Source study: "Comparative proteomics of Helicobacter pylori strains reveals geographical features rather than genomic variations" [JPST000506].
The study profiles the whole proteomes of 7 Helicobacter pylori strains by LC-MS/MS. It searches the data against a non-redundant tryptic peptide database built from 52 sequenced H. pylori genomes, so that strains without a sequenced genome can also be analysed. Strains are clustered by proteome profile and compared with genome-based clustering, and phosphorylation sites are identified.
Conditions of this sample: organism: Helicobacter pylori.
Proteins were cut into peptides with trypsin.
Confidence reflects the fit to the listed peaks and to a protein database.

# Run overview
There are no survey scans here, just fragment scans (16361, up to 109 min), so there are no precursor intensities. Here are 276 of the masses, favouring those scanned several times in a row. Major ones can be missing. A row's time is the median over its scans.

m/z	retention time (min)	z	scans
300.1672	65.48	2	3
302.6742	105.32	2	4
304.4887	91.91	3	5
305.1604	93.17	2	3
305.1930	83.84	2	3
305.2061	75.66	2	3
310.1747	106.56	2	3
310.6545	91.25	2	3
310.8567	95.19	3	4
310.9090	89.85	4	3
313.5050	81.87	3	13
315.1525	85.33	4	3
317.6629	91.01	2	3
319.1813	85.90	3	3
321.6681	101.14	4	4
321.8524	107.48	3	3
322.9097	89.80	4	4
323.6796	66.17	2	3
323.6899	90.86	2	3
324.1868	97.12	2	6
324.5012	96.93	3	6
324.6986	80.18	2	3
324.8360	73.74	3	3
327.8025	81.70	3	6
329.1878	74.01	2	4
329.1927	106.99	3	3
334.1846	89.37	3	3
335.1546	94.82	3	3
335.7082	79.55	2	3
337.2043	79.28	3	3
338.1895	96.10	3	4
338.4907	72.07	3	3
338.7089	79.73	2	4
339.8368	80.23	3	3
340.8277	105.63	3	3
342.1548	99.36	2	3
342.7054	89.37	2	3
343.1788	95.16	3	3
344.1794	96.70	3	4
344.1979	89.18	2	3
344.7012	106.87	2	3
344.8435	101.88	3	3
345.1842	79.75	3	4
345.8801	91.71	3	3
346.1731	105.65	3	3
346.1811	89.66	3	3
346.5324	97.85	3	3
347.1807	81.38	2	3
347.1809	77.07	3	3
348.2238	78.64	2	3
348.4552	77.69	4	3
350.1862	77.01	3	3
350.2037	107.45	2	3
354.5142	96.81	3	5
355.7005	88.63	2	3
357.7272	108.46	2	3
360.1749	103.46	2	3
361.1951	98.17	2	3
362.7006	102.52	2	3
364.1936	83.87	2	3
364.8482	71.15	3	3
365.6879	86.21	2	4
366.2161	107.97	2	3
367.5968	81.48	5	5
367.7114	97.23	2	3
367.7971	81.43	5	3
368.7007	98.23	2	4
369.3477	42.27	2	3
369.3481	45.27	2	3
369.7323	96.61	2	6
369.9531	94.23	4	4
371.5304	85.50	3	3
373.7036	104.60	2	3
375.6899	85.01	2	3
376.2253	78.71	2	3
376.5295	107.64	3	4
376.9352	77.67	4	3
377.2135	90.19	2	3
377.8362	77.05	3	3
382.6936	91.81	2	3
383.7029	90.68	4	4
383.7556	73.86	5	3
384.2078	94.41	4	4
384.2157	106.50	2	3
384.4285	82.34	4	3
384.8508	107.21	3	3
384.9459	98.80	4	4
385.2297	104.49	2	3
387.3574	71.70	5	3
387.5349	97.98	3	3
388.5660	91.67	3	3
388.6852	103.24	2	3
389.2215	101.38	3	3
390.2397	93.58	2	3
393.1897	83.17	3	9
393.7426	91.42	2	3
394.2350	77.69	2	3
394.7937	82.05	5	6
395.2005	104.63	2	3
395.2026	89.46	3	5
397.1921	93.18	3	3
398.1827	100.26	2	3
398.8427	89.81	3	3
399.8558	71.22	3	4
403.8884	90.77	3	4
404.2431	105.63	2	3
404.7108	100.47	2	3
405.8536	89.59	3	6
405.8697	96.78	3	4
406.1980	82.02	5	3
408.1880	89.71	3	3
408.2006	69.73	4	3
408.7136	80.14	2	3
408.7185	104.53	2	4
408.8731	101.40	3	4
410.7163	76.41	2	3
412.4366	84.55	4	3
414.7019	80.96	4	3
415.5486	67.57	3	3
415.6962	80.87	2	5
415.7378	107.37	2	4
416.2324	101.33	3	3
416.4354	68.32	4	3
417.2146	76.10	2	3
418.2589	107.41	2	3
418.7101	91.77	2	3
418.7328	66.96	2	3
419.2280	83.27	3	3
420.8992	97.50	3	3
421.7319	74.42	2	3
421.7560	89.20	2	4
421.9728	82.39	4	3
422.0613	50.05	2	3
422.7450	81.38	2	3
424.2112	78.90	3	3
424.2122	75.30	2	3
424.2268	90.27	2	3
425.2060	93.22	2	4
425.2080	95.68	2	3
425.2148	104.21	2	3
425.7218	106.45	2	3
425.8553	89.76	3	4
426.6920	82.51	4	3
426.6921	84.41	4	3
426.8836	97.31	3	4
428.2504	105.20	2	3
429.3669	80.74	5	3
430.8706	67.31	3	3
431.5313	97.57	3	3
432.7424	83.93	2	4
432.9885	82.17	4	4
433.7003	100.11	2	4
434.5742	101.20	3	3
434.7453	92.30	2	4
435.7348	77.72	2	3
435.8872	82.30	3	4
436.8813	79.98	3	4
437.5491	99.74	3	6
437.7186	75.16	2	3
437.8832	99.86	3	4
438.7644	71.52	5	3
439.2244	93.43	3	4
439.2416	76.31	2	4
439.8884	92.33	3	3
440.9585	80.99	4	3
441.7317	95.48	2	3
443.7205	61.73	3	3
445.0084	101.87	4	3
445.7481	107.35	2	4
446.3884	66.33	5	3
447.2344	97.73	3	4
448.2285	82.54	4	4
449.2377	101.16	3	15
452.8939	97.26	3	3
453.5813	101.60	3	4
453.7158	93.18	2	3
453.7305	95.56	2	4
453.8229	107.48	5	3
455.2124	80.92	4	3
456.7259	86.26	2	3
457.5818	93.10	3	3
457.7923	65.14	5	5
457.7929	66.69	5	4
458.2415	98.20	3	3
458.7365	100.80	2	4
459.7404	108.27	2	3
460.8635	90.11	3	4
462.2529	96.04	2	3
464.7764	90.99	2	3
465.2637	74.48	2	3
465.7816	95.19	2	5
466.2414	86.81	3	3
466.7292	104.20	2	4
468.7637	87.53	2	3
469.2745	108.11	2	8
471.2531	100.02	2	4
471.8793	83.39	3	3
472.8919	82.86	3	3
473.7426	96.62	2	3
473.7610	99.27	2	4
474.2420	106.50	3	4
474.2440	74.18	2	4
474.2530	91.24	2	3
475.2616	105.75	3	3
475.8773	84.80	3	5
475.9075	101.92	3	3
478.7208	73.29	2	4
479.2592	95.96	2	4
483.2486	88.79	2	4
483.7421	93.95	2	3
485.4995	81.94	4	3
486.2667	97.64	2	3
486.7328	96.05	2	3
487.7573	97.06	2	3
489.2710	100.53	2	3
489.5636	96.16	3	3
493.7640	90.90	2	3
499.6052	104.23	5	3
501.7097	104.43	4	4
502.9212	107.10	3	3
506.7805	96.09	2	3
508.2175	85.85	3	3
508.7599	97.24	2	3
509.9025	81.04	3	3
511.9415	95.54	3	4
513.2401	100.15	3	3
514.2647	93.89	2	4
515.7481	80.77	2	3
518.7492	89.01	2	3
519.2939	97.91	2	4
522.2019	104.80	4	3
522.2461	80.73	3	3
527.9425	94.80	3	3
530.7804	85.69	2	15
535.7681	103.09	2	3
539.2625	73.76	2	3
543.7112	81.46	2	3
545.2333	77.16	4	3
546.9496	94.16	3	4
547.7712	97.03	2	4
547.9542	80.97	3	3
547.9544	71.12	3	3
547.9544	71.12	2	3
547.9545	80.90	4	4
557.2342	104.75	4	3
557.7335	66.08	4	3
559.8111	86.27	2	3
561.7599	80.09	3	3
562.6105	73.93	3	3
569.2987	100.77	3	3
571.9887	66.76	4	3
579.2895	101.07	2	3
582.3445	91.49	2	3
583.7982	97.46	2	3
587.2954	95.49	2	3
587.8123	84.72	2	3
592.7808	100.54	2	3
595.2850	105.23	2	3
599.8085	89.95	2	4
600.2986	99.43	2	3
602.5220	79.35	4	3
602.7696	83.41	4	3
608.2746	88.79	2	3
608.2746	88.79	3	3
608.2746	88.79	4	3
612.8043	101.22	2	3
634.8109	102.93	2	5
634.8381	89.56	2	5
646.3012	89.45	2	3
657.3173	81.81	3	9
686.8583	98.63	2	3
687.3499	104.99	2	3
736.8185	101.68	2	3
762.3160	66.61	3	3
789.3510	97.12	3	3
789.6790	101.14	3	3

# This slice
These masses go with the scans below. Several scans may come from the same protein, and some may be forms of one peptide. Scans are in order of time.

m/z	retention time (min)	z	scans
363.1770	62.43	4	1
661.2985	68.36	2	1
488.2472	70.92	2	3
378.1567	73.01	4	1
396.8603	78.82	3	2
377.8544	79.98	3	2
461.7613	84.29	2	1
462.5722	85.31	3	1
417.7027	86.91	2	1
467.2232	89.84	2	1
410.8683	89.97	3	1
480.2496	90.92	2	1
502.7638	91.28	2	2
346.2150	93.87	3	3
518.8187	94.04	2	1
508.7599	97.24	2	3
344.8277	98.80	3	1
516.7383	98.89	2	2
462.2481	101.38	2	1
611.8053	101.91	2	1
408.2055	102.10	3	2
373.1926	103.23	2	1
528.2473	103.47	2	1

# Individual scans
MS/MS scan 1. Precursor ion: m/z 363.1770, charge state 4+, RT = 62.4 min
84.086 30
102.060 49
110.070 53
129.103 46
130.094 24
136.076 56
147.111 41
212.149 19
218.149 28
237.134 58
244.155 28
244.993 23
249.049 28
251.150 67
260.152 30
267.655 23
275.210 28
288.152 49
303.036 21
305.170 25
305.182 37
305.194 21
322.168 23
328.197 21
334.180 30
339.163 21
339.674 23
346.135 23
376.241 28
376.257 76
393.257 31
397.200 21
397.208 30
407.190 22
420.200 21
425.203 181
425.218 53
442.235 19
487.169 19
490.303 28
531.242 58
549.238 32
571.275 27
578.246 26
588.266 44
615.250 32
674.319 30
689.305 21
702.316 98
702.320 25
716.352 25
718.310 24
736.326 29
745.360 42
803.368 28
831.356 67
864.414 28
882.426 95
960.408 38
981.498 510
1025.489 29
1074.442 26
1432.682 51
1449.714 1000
Peptide candidates: {"RMHYNEENTKK": 0.99}
Source protein: Metalloendopeptidase like protein (NCTC13338_01021, A0A377IRH3)
Peak labels: 147.111 y_1, 275.210 y_2, 376.257 y_3, 490.303 y_4, 1025.489 y_8, 288.152 b_2, 425.203 b_3, 588.266 b_4, 702.316 b_5, 831.356 b_6, 960.408 b_7, 1074.442 b_8, 129.103 y_1-H2O, 407.190 b_3-H2O, 260.152 a_2, 397.208 a_3, 674.319 a_5, 803.368 a_6, 110.070 immonium H, 136.076 immonium Y

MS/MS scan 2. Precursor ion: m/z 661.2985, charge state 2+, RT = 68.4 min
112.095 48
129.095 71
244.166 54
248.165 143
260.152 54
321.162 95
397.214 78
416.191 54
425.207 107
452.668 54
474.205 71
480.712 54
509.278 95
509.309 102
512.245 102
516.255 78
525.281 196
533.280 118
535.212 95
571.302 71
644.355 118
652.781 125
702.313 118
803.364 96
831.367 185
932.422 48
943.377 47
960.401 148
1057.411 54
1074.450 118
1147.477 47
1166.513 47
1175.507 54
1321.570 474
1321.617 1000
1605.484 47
Relative to scan 1, the neutral mass is about 128.10 Da lighter. Shared peaks include that scan's b_3, b_5, b_6, b_7 and b_8. Moved by the same mass: that scan's y_3 to 248.165 (y_2 here).
Peptide candidates: {"RMHYNEENTK": 0.99}
Source protein: Metalloendopeptidase like protein (NCTC13338_01021, A0A377IRH3)
Peak labels: 248.165 y_2, 425.207 b_3, 702.313 b_5, 831.367 b_6, 416.191 b_6++, 960.401 b_7, 480.712 b_7++, 1074.450 b_8, 1175.507 b_9, 1147.477 y_9-H2O, 943.377 b_7-NH3, 1057.411 b_8-NH3, 260.152 a_2, 397.214 a_3, 803.364 a_6, 652.781 prec-NH3++, 1321.617 prec

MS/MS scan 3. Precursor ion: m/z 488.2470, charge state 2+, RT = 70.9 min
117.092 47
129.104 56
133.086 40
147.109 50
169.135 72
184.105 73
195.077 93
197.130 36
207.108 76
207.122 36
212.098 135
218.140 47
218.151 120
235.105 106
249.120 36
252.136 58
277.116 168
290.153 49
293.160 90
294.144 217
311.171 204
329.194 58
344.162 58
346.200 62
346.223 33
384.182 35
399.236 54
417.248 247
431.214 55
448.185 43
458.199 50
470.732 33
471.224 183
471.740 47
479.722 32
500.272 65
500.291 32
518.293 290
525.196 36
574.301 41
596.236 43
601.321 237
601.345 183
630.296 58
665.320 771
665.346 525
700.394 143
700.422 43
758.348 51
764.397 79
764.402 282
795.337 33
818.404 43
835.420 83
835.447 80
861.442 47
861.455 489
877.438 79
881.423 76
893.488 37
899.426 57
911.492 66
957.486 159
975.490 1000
Peptide candidates: {"NPVM[+15.9949]TAQAK": 0.99}
Source protein: Cytochrome c-553 (jhp_1148, Q9ZJZ9)
Peak labels: 218.151 y_2, 417.248 y_4, 518.293 y_5, 665.320 y_6, 764.397 y_7, 861.455 y_8, 311.171 b_3, 458.199 b_4, 630.296 b_6, 758.348 b_7, 399.236 y_4-H2O, 500.291 y_5-H2O, 700.394 y_7-CH4SO, 195.077 b_2-NH3, 293.160 b_3-H2O, 294.144 b_3-NH3, 184.105 a_2, 975.490 prec, 344.162 PVM[+15.9949] internal, 448.185 M[+15.9949]TAQ internal

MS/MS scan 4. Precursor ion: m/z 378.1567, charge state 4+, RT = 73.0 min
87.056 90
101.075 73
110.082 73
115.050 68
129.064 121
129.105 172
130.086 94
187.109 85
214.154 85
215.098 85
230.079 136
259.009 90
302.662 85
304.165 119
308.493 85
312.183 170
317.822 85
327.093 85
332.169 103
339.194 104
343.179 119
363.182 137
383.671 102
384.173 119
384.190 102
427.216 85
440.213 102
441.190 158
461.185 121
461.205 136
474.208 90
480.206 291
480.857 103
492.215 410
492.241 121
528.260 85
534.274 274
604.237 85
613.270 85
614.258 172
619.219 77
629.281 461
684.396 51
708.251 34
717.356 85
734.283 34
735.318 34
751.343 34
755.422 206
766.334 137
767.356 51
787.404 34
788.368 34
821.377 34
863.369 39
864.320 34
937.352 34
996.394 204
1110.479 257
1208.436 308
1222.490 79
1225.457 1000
Peptide candidates: {"AGGVDNDDHHEGMR": 0.99}
Source protein: RelA/SpoT family protein (HGK51_03790, A0ABD7CC42)
Peak labels: 363.182 y_3, 492.215 y_4, 629.281 y_5, 766.334 y_6, 383.671 y_6++, 441.190 y_7++, 996.394 y_8, 1225.457 y_10, 461.185 y_12+++, 480.206 y_13+++, 129.064 b_2, 474.208 y_4-H2O, 863.369 y_7-H2O, 1208.436 y_10-NH3, 604.237 y_10-H2O++, 864.320 b_9-NH3, 115.050 GG internal, 87.056 immonium N

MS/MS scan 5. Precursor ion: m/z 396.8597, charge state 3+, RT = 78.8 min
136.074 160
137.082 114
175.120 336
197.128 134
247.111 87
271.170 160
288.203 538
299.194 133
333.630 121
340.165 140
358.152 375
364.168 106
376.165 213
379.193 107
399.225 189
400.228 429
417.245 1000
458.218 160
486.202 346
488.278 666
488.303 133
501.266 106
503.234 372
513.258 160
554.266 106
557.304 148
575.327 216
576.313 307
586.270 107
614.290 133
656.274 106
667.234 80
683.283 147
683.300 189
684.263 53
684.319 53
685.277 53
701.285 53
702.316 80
Peptide candidates: {"YH[+57.0215]QQSAEIR": 0.70, "[+57.0215]-YHQQSAEIR": 0.20}
Positional isomers that this scan does not fully resolve.
Source protein: 5'-nucleotidase, lipoprotein e(P4) family (EC547_04530, A0AB37V017)
Peak labels under the best match: 175.120 y_1, 288.203 y_2, 417.245 y_3, 488.278 y_4, 513.258 y_8++, 358.152 b_2, 486.202 b_3, 557.304 y_5-H2O, 683.283 b_5-H2O, 684.263 b_5-NH3, 458.218 a_3, 136.074 immonium Y

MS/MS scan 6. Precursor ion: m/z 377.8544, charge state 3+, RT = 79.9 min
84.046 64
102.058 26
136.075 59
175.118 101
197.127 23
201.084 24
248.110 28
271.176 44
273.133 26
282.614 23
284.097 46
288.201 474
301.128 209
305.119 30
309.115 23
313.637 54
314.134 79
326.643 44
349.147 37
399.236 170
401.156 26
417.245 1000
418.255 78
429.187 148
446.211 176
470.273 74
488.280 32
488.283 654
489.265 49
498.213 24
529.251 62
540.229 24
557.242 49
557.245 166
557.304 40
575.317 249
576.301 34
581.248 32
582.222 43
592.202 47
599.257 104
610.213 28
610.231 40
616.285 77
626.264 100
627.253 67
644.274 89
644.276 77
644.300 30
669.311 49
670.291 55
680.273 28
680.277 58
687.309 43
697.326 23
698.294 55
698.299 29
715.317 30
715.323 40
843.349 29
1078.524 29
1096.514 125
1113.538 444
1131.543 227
Peptide candidates: {"YHQQSAEIR": 0.99}
Source protein: 5'-nucleotidase, lipoprotein e(P4) family (EC547_04530, A0AB37V017)
Peak labels: 175.118 y_1, 288.201 y_2, 417.245 y_3, 488.283 y_4, 575.317 y_5, 301.128 b_2, 429.187 b_3, 557.245 b_4, 644.276 b_5, 715.317 b_6, 271.176 y_2-NH3, 399.236 y_3-H2O, 470.273 y_4-H2O, 557.304 y_5-H2O, 626.264 b_5-H2O, 627.253 b_5-NH3, 313.637 b_5-H2O++, 314.134 b_5-NH3++, 698.294 b_6-NH3, 273.133 a_2, 529.251 a_4, 616.285 a_5, 201.084 AE internal, 136.075 immonium Y

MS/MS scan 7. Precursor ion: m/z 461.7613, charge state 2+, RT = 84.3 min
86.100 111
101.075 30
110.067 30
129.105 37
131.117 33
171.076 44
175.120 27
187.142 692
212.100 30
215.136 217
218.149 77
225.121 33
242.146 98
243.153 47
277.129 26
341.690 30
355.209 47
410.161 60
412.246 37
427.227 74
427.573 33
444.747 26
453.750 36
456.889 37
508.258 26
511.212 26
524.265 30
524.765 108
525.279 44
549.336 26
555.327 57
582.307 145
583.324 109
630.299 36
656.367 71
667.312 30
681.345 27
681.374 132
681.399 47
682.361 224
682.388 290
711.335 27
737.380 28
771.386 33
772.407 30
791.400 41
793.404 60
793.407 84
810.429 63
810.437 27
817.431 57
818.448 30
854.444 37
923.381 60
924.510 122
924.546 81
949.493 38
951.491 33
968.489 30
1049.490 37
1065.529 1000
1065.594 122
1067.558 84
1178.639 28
Peptide candidates: {"IQVGNHVR": 0.90}
Source protein: Acriflavin resistance protein (B0X41_04870, A0AB36KC38)
Peak labels: 175.120 y_1, 525.279 y_4, 582.307 y_5, 681.374 y_6, 242.146 b_2, 508.258 y_4-NH3, 225.121 b_2-NH3

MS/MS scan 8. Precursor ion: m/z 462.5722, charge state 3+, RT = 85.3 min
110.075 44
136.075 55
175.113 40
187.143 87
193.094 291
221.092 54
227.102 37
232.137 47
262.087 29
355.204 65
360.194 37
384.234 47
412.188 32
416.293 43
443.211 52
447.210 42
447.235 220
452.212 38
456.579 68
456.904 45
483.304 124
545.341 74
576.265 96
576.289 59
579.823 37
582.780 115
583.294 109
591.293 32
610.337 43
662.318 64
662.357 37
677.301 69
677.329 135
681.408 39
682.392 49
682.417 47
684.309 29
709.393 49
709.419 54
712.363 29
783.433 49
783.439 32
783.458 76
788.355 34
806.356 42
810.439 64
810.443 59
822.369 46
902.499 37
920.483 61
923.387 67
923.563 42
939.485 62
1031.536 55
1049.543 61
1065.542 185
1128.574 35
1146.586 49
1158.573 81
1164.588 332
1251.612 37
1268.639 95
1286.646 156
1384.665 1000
Peptide candidates: {"VQRVPETESQGR": 0.99}
Source protein: Peptide chain release factor 1 (prfA, P55998)
Peak labels: 232.137 y_2, 360.194 y_3, 447.235 y_4, 576.265 y_5, 677.329 y_6, 806.356 y_7, 452.212 y_8++, 1158.573 y_10, 1286.646 y_11, 384.234 b_3, 483.304 b_4, 709.393 b_6, 355.204 b_6++, 810.443 b_7, 939.485 b_8, 788.355 y_7-H2O, 443.211 y_8-H2O++, 1268.639 y_11-H2O, 456.579 prec-H2O+++, 456.904 prec-NH3+++

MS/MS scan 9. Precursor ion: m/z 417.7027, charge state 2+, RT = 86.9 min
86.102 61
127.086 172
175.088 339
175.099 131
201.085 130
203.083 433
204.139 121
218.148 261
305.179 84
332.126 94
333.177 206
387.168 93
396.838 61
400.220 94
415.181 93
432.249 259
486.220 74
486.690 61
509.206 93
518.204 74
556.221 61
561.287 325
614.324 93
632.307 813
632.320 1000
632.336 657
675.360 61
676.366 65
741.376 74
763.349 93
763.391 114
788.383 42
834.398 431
Peptide candidates: {"AMAEVDAK": 0.99}
Source protein: RelA/SpoT family protein (HGK51_03790, A0ABD7CC42)
Peak labels: 218.148 y_2, 333.177 y_3, 432.249 y_4, 561.287 y_5, 632.320 y_6, 203.083 b_2, 614.324 y_6-H2O, 175.088 a_2, 834.398 prec, 201.085 AE internal, 332.126 MAE internal, 415.181 AEVD internal

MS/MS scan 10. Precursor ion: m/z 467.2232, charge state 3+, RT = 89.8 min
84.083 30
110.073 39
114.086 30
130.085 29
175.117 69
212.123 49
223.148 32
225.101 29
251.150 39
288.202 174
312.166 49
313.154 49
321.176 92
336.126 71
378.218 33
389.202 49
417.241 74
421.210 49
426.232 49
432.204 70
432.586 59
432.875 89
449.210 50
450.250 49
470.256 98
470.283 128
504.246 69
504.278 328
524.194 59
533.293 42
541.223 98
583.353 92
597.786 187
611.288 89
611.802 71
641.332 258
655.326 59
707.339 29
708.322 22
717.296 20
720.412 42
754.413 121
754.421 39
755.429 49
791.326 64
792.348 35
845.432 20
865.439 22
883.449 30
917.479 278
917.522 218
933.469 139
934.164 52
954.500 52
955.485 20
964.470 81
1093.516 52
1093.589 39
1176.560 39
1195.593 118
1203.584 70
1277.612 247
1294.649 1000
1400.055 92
Peptide candidates: no confident match

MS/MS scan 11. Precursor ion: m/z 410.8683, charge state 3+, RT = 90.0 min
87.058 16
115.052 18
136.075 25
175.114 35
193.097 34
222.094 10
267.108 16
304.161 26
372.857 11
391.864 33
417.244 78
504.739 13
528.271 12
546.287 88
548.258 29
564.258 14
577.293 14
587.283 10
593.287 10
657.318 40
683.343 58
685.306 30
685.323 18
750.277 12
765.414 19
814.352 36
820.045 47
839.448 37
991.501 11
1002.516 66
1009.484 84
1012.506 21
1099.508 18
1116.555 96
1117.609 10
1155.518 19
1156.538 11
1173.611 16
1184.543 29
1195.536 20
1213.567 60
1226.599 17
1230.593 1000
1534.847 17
Peptide candidates: {"GGNYRHELER": 0.99}
Source protein: a variant or close relative of Uncharacterized protein (EC518_01880, A0A438XZ87)
Peak labels: 304.161 y_2, 417.244 y_3, 546.287 y_4, 683.343 y_5, 839.448 y_6, 1002.516 y_7, 1116.555 y_8, 372.857 y_8+++, 587.283 y_9++, 391.864 y_9+++, 115.052 b_2, 548.258 b_5, 685.323 b_6, 814.352 b_7, 528.271 y_4-H2O, 1099.508 y_8-NH3, 1156.538 y_9-NH3, 657.318 a_6, 1230.593 prec, 136.075 immonium Y

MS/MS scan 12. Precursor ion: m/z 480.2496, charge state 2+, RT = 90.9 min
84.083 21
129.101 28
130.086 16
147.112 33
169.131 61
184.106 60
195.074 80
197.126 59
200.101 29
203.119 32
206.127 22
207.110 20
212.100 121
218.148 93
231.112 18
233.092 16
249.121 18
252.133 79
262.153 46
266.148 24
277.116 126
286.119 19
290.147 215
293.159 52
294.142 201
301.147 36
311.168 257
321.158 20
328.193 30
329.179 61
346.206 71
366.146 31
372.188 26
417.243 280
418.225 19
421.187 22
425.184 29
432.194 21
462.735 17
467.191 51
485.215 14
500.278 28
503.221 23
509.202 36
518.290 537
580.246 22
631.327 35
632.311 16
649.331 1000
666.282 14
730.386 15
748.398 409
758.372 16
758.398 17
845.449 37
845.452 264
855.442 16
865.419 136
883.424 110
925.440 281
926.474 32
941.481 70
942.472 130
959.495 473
Relative to scan 3, the neutral mass is about 15.99 Da lighter. Shared peaks include that scan's b_3, y_2, y_4 and y_5. Shifted by that mass: scan 3's y_6 to 649.331, y_7 to 748.398, y_8 to 845.452.
Peptide candidates: {"NPVMTAQAK": 0.99}
Source protein: Cytochrome c-553 (jhp_1148, Q9ZJZ9)
Peak labels: 147.112 y_1, 218.148 y_2, 346.206 y_3, 417.243 y_4, 518.290 y_5, 649.331 y_6, 748.398 y_7, 845.452 y_8, 212.100 b_2, 311.168 b_3, 129.101 y_1-H2O, 130.086 y_1-NH3, 329.179 y_3-NH3, 500.278 y_5-H2O, 631.327 y_6-H2O, 632.311 y_6-NH3, 730.386 y_7-H2O, 195.074 b_2-NH3, 293.159 b_3-H2O, 294.142 b_3-NH3, 425.184 b_4-NH3, 184.106 a_2, 959.495 prec, 169.131 PV-CO internal, 197.126 PV internal, 200.101 AQ internal, 301.147 TAQ internal, 372.188 TAQA internal

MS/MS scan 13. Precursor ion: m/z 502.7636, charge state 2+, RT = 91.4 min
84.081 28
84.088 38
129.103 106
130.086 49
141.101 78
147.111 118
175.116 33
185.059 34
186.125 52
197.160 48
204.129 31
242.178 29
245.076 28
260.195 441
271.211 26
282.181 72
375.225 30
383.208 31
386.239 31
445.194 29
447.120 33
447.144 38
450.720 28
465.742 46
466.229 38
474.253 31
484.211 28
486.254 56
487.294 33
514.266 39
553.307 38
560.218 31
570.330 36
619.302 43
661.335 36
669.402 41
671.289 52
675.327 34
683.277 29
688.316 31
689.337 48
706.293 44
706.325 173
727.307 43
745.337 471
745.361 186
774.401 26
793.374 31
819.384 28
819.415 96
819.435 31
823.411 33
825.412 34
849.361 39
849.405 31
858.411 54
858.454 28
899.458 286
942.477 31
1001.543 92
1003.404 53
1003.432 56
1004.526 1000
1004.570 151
Peptide candidates: {"[+57.0215]-KLSDEDIK": 0.75, "K[+57.0215]LSDEDIK": 0.15}
Positional isomers that this scan does not fully resolve.
Source protein: Cytochrome c-553 (jhp_1148, Q9ZJZ9) (or a close relative)
Peak labels under the best match: 147.111 y_1, 260.195 y_2, 375.225 y_3, 619.302 y_5, 706.325 y_6, 819.415 y_7, 186.125 b_1, 386.239 b_3, 745.337 b_6, 858.411 b_7, 129.103 y_1-H2O, 130.086 y_1-NH3, 486.254 y_4-H2O, 688.316 y_6-H2O, 282.181 b_2-NH3, 271.211 a_2, 1004.526 prec, 445.194 LSDE internal, 84.081 immonium K-NH3

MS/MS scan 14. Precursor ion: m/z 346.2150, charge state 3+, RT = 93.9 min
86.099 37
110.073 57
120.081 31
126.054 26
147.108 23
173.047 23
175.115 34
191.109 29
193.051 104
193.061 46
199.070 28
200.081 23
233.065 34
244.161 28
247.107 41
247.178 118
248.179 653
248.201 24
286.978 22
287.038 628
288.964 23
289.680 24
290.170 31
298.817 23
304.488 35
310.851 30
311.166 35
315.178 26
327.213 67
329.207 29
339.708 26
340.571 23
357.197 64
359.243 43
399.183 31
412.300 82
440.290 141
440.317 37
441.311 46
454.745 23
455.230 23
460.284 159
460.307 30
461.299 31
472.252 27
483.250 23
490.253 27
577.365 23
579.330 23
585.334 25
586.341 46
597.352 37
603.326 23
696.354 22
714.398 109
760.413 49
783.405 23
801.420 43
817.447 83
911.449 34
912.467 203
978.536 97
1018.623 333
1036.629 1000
Peptide candidates: {"RAVLHTALR": 0.90}
Source protein: Glucose-6-phosphate isomerase (pgi, O25781)
Peak labels: 359.243 y_3, 460.284 y_4, 597.352 y_5, 327.213 b_3, 440.290 b_4, 577.365 b_5, 339.708 b_6++, 579.330 y_5-H2O, 290.170 y_5-H2O++, 86.099 immonium L/I, 110.073 immonium H

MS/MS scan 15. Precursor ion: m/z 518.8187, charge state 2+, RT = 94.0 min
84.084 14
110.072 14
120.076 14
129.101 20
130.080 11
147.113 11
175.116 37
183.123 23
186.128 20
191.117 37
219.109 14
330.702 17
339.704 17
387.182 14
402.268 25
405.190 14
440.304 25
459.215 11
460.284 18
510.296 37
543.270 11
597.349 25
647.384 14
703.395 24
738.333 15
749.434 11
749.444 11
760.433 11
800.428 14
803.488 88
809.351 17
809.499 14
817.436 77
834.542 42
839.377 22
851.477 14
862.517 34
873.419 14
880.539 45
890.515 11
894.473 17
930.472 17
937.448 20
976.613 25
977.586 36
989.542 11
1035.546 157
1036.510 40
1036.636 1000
The same neutral mass as scan 14, in a different charge state and at about the same time. Recurring here: that scan's b_6++, y_4 and y_5.
Peptide candidates: {"RAVLHTALR": 0.90}
Source protein: Glucose-6-phosphate isomerase (pgi, O25781)
Peak labels: 175.116 y_1, 460.284 y_4, 597.349 y_5, 809.499 y_7, 880.539 y_8, 440.304 b_4, 339.704 b_6++, 749.444 b_7, 862.517 b_8, 330.702 b_6-H2O++, 1036.636 prec, 110.072 immonium H

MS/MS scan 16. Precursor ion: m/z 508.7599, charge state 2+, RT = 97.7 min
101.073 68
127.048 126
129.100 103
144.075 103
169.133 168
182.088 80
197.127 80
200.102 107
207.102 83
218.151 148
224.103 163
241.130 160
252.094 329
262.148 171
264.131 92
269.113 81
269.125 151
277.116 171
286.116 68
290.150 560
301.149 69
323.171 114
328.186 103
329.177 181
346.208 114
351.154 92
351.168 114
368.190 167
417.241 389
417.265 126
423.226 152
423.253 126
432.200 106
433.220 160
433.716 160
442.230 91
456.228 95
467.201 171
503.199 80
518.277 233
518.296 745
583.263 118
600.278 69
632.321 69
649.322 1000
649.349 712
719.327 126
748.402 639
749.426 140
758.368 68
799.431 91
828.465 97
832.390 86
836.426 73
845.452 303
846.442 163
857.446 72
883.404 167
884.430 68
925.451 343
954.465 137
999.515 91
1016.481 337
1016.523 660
Relative to scan 12, the neutral mass is about 57.02 Da heavier. Shared peaks include scan 12's y_2, y_3, y_4, y_5, y_6, y_7 and y_8. Shifted by that mass: scan 12's b_2 to 269.125, b_3 to 368.190.
Peptide candidates: {"[+57.0215]-NPVMTAQAK": 0.75}
Source protein: Cytochrome c-553 (jhp_1148, Q9ZJZ9), if the peptide is right
Peak labels: 218.151 y_2, 346.208 y_3, 417.241 y_4, 518.296 y_5, 649.322 y_6, 748.402 y_7, 845.452 y_8, 423.226 y_8++, 269.125 b_2, 368.190 b_3, 600.278 b_5, 129.100 y_1-H2O, 329.177 y_3-NH3, 252.094 b_2-NH3, 351.168 b_3-NH3, 583.263 b_5-NH3, 144.075 a_1, 241.130 a_2, 301.149 TAQ internal

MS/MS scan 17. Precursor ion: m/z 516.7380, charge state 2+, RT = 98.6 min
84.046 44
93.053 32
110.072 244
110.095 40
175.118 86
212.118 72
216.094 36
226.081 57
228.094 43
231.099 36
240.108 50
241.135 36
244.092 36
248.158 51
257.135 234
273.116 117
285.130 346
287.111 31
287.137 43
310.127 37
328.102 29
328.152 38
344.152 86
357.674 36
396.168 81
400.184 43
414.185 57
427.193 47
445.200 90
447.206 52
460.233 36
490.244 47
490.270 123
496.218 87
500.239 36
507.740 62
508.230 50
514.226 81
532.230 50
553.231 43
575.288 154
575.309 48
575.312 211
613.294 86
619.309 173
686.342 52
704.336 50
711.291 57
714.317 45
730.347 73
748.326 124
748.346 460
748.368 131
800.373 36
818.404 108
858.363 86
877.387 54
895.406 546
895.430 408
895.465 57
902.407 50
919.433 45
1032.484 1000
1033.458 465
Peptide candidates: {"HFEESVER": 0.98}
Source protein: Peptidylprolyl isomerase (HGK51_04765, A0ABD7CCM7)
Peak labels: 175.118 y_1, 490.270 y_4, 619.309 y_5, 748.346 y_6, 895.406 y_7, 285.130 b_2, 414.185 b_3, 858.363 b_7, 287.137 y_2-NH3, 730.347 y_6-H2O, 396.168 b_3-H2O, 257.135 a_2, 507.740 prec-H2O++, 508.230 prec-NH3++, 110.072 immonium H

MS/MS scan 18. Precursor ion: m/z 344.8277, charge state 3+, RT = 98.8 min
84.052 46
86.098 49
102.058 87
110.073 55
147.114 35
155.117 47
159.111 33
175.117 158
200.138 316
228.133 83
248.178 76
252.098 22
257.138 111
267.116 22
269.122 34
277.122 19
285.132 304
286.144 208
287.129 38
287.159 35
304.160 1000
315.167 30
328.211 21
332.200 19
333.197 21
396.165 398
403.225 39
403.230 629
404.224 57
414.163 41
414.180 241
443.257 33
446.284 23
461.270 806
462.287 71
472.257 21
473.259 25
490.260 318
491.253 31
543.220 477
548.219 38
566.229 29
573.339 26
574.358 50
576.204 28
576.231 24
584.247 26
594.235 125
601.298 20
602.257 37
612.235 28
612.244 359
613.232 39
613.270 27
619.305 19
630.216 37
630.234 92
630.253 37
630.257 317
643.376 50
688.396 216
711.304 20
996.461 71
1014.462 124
The same neutral mass as scan 17, in a different charge state and at about the same time. The peaks in common include that scan's b_2, b_3, y_1, y_4 and y_5.
Peptide candidates: {"HFEESVER": 0.99}
Source protein: Peptidylprolyl isomerase (HGK51_04765, A0ABD7CCM7)
Peak labels: 175.117 y_1, 304.160 y_2, 403.230 y_3, 490.260 y_4, 619.305 y_5, 285.132 b_2, 414.180 b_3, 543.220 b_4, 630.253 b_5, 287.129 y_2-NH3, 472.257 y_4-H2O, 601.298 y_5-H2O, 396.165 b_3-H2O, 612.244 b_5-H2O, 711.304 b_6-H2O, 257.138 a_2, 602.257 a_5, 110.073 immonium H

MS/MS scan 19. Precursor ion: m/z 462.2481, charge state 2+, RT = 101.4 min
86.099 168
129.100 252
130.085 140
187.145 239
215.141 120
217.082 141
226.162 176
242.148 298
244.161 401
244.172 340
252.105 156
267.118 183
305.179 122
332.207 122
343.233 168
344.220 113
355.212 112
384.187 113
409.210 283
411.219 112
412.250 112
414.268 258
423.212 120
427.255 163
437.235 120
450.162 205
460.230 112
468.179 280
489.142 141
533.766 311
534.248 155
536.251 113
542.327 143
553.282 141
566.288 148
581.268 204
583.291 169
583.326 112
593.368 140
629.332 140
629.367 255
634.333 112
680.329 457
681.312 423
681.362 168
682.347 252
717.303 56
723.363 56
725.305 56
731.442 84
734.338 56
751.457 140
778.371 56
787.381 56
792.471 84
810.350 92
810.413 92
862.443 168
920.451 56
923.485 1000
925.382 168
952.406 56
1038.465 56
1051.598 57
Peptide candidates: {"GDASHLVPK": 0.65}
Source protein: Phosphopantetheine adenylyltransferase (coaD, A0AAE7DT66), if the peptide is right
Peak labels: 244.161 y_2, 343.233 y_3, 593.368 y_5, 751.457 y_7, 468.179 b_5, 581.268 b_6, 680.329 b_7, 129.100 y_1-H2O, 130.085 y_1-NH3, 450.162 b_5-H2O, 923.485 prec, 86.099 immonium L/I

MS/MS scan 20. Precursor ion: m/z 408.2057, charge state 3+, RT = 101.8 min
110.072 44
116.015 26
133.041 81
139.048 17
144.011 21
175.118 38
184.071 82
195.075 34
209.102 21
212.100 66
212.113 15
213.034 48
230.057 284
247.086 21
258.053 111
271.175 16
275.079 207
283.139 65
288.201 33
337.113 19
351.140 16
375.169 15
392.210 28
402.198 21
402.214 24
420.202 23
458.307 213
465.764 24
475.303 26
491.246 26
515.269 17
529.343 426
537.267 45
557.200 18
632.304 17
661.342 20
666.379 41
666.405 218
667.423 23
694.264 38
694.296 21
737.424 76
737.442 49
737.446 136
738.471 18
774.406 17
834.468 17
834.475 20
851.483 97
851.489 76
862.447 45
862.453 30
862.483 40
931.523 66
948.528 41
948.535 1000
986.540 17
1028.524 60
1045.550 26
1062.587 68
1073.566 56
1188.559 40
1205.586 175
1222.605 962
Peptide candidates: {"C[+57.0215]NPNAHAGIIR": 0.99}
Source protein: Ribonucleoside-diphosphate reductase subunit alpha (nrdA, Q9ZLF9)
Peak labels: 175.118 y_1, 288.201 y_2, 458.307 y_4, 529.343 y_5, 666.405 y_6, 737.442 y_7, 851.483 y_8, 948.535 y_9, 1062.587 y_10, 275.079 b_2, 694.264 b_6, 271.175 y_2-NH3, 834.468 y_8-NH3, 931.523 y_9-NH3, 1045.550 y_10-NH3, 258.053 b_2-NH3, 133.041 a_1, 247.086 a_2, 402.198 prec-H2O+++, 1222.605 prec, 209.102 AH internal, 283.139 PNA internal, 110.072 immonium H

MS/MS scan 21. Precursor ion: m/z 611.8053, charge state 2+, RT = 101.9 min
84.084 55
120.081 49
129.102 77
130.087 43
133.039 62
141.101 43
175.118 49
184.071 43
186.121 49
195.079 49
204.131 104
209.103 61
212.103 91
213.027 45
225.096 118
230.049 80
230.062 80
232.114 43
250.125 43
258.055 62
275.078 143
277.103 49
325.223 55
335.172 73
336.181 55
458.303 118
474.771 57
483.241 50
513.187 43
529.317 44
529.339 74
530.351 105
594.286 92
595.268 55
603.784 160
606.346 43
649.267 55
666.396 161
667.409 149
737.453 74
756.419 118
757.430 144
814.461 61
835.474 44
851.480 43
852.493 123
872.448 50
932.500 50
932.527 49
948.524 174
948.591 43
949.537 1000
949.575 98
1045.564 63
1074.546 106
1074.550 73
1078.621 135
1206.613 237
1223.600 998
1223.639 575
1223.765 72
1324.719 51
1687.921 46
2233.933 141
Same neutral mass as scan 20, in a different charge state and at about the same time. Recurring here: that scan's b_2, y_1, y_4, y_5, y_6, y_8 and y_9.
Peptide candidates: {"C[+57.0215]NPNAHAGIIR": 0.90}
Source protein: Ribonucleoside-diphosphate reductase subunit alpha (nrdA, Q9ZLF9)
Peak labels: 175.118 y_1, 458.303 y_4, 529.339 y_5, 666.396 y_6, 851.480 y_8, 948.524 y_9, 474.771 y_9++, 275.078 b_2, 1045.564 y_10-NH3, 258.055 b_2-NH3

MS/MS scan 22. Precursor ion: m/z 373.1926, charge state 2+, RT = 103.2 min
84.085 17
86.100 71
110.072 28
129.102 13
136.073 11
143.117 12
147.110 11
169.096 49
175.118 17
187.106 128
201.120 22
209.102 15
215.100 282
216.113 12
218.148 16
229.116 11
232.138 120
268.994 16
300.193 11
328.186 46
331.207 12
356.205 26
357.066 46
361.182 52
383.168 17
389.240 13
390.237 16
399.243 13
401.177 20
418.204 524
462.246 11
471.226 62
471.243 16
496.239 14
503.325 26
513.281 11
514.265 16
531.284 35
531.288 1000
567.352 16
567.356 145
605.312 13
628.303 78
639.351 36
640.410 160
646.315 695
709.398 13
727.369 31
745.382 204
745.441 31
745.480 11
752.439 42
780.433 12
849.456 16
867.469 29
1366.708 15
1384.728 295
Peptide candidates: {"VDLGEGR": 0.99}
Source protein: Methionine--tRNA ligase (metG, P56127)
Peak labels: 175.118 y_1, 232.138 y_2, 361.182 y_3, 418.204 y_4, 531.288 y_5, 646.315 y_6, 215.100 b_2, 328.186 b_3, 401.177 y_4-NH3, 513.281 y_5-H2O, 514.265 y_5-NH3, 628.303 y_6-H2O, 496.239 b_5-H2O, 187.106 a_2, 300.193 a_3, 745.382 prec, 229.116 DL internal

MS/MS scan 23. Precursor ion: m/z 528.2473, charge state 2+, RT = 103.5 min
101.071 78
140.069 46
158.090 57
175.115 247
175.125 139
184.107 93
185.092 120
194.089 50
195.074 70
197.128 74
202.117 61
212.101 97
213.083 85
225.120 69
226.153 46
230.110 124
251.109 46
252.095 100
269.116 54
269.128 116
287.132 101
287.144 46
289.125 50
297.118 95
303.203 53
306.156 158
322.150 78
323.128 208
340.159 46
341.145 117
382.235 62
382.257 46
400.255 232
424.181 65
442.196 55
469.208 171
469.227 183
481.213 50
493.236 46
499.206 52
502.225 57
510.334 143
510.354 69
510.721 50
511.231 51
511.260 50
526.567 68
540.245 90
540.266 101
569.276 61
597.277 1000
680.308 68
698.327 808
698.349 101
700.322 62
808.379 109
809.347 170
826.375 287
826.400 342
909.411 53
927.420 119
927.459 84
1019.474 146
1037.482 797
Peptide candidates: {"QTQTGAYMR": 0.99}
Source protein: Tellurite resistance TerB family protein (B0X41_04675, A0AB36KC40)
Peak labels: 306.156 y_2, 469.227 y_3, 540.266 y_4, 597.277 y_5, 698.327 y_6, 826.400 y_7, 927.420 y_8, 230.110 b_2, 158.090 y_1-NH3, 680.308 y_6-H2O, 808.379 y_7-H2O, 809.347 y_7-NH3, 909.411 y_8-H2O, 212.101 b_2-H2O, 213.083 b_2-NH3, 340.159 b_3-H2O, 341.145 b_3-NH3, 442.196 b_4-NH3, 499.206 b_5-NH3, 569.276 b_6-H2O, 101.071 a_1, 202.117 a_2, 287.132 QTG internal

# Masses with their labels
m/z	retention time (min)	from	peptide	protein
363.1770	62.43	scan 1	RMHYNEENTKK	Metalloendopeptidase like protein (A0A377IRH3)
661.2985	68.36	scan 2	RMHYNEENTK	Metalloendopeptidase like protein (A0A377IRH3)
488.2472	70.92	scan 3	NPVM[+15.9949]TAQAK	jhp_1148
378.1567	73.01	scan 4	AGGVDNDDHHEGMR	RelA/SpoT family protein (A0ABD7CC42)
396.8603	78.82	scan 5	YH[+57.0215]QQSAEIR (site uncertain)	5'-nucleotidase, lipoprotein e(P4) family (A0AB37V017)
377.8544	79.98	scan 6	YHQQSAEIR	5'-nucleotidase, lipoprotein e(P4) family (A0AB37V017)
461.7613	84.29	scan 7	IQVGNHVR	Acriflavin resistance protein (A0AB36KC38)
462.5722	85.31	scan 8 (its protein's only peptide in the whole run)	VQRVPETESQGR	prfA (rests on one peptide)
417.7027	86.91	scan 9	AMAEVDAK	RelA/SpoT family protein (A0ABD7CC42)
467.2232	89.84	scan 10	unknown	-
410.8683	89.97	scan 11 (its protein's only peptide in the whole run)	GGNYRHELER	a variant or close relative of Uncharacterized protein (A0A438XZ87) (rests on one peptide)
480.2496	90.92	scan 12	NPVMTAQAK	jhp_1148
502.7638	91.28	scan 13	[+57.0215]-KLSDEDIK (site uncertain)	jhp_1148 (or a close relative)
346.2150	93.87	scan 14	RAVLHTALR	pgi
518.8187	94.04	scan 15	RAVLHTALR	pgi
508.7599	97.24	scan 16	[+57.0215]-NPVMTAQAK (uncertain)	jhp_1148, if the peptide is right
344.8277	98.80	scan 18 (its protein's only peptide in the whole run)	HFEESVER	Peptidylprolyl isomerase (A0ABD7CCM7) (rests on one peptide)
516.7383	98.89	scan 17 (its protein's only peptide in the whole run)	HFEESVER	Peptidylprolyl isomerase (A0ABD7CCM7) (rests on one peptide)
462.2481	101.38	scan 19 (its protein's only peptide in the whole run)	GDASHLVPK (uncertain)	coaD, if the peptide is right (rests on one peptide)
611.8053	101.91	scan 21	C[+57.0215]NPNAHAGIIR	nrdA
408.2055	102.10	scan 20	C[+57.0215]NPNAHAGIIR	nrdA
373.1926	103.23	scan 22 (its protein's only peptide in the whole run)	VDLGEGR	metG (rests on one peptide)
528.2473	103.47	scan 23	QTQTGAYMR	Tellurite resistance TerB family protein (A0AB36KC40)

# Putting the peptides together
- Scans 1 and 2: 2 peptides of Metalloendopeptidase like protein (NCTC13338_01021, A0A377IRH3). These scans cover residues 441-451 of its 619 residues.
- Scans 3, 12 and 13: 2 peptides of Cytochrome c-553 (jhp_1148, Q9ZJZ9). These scans cover residues 70-86 of its 96 residues. 1 of the peptides could also come from a close relative. Scan 16 may belong here too.
- Scans 4 and 9: 2 peptides of RelA/SpoT family protein (HGK51_03790, A0ABD7CC42). These scans cover residues 373-386 and 671-678 of its 776 residues.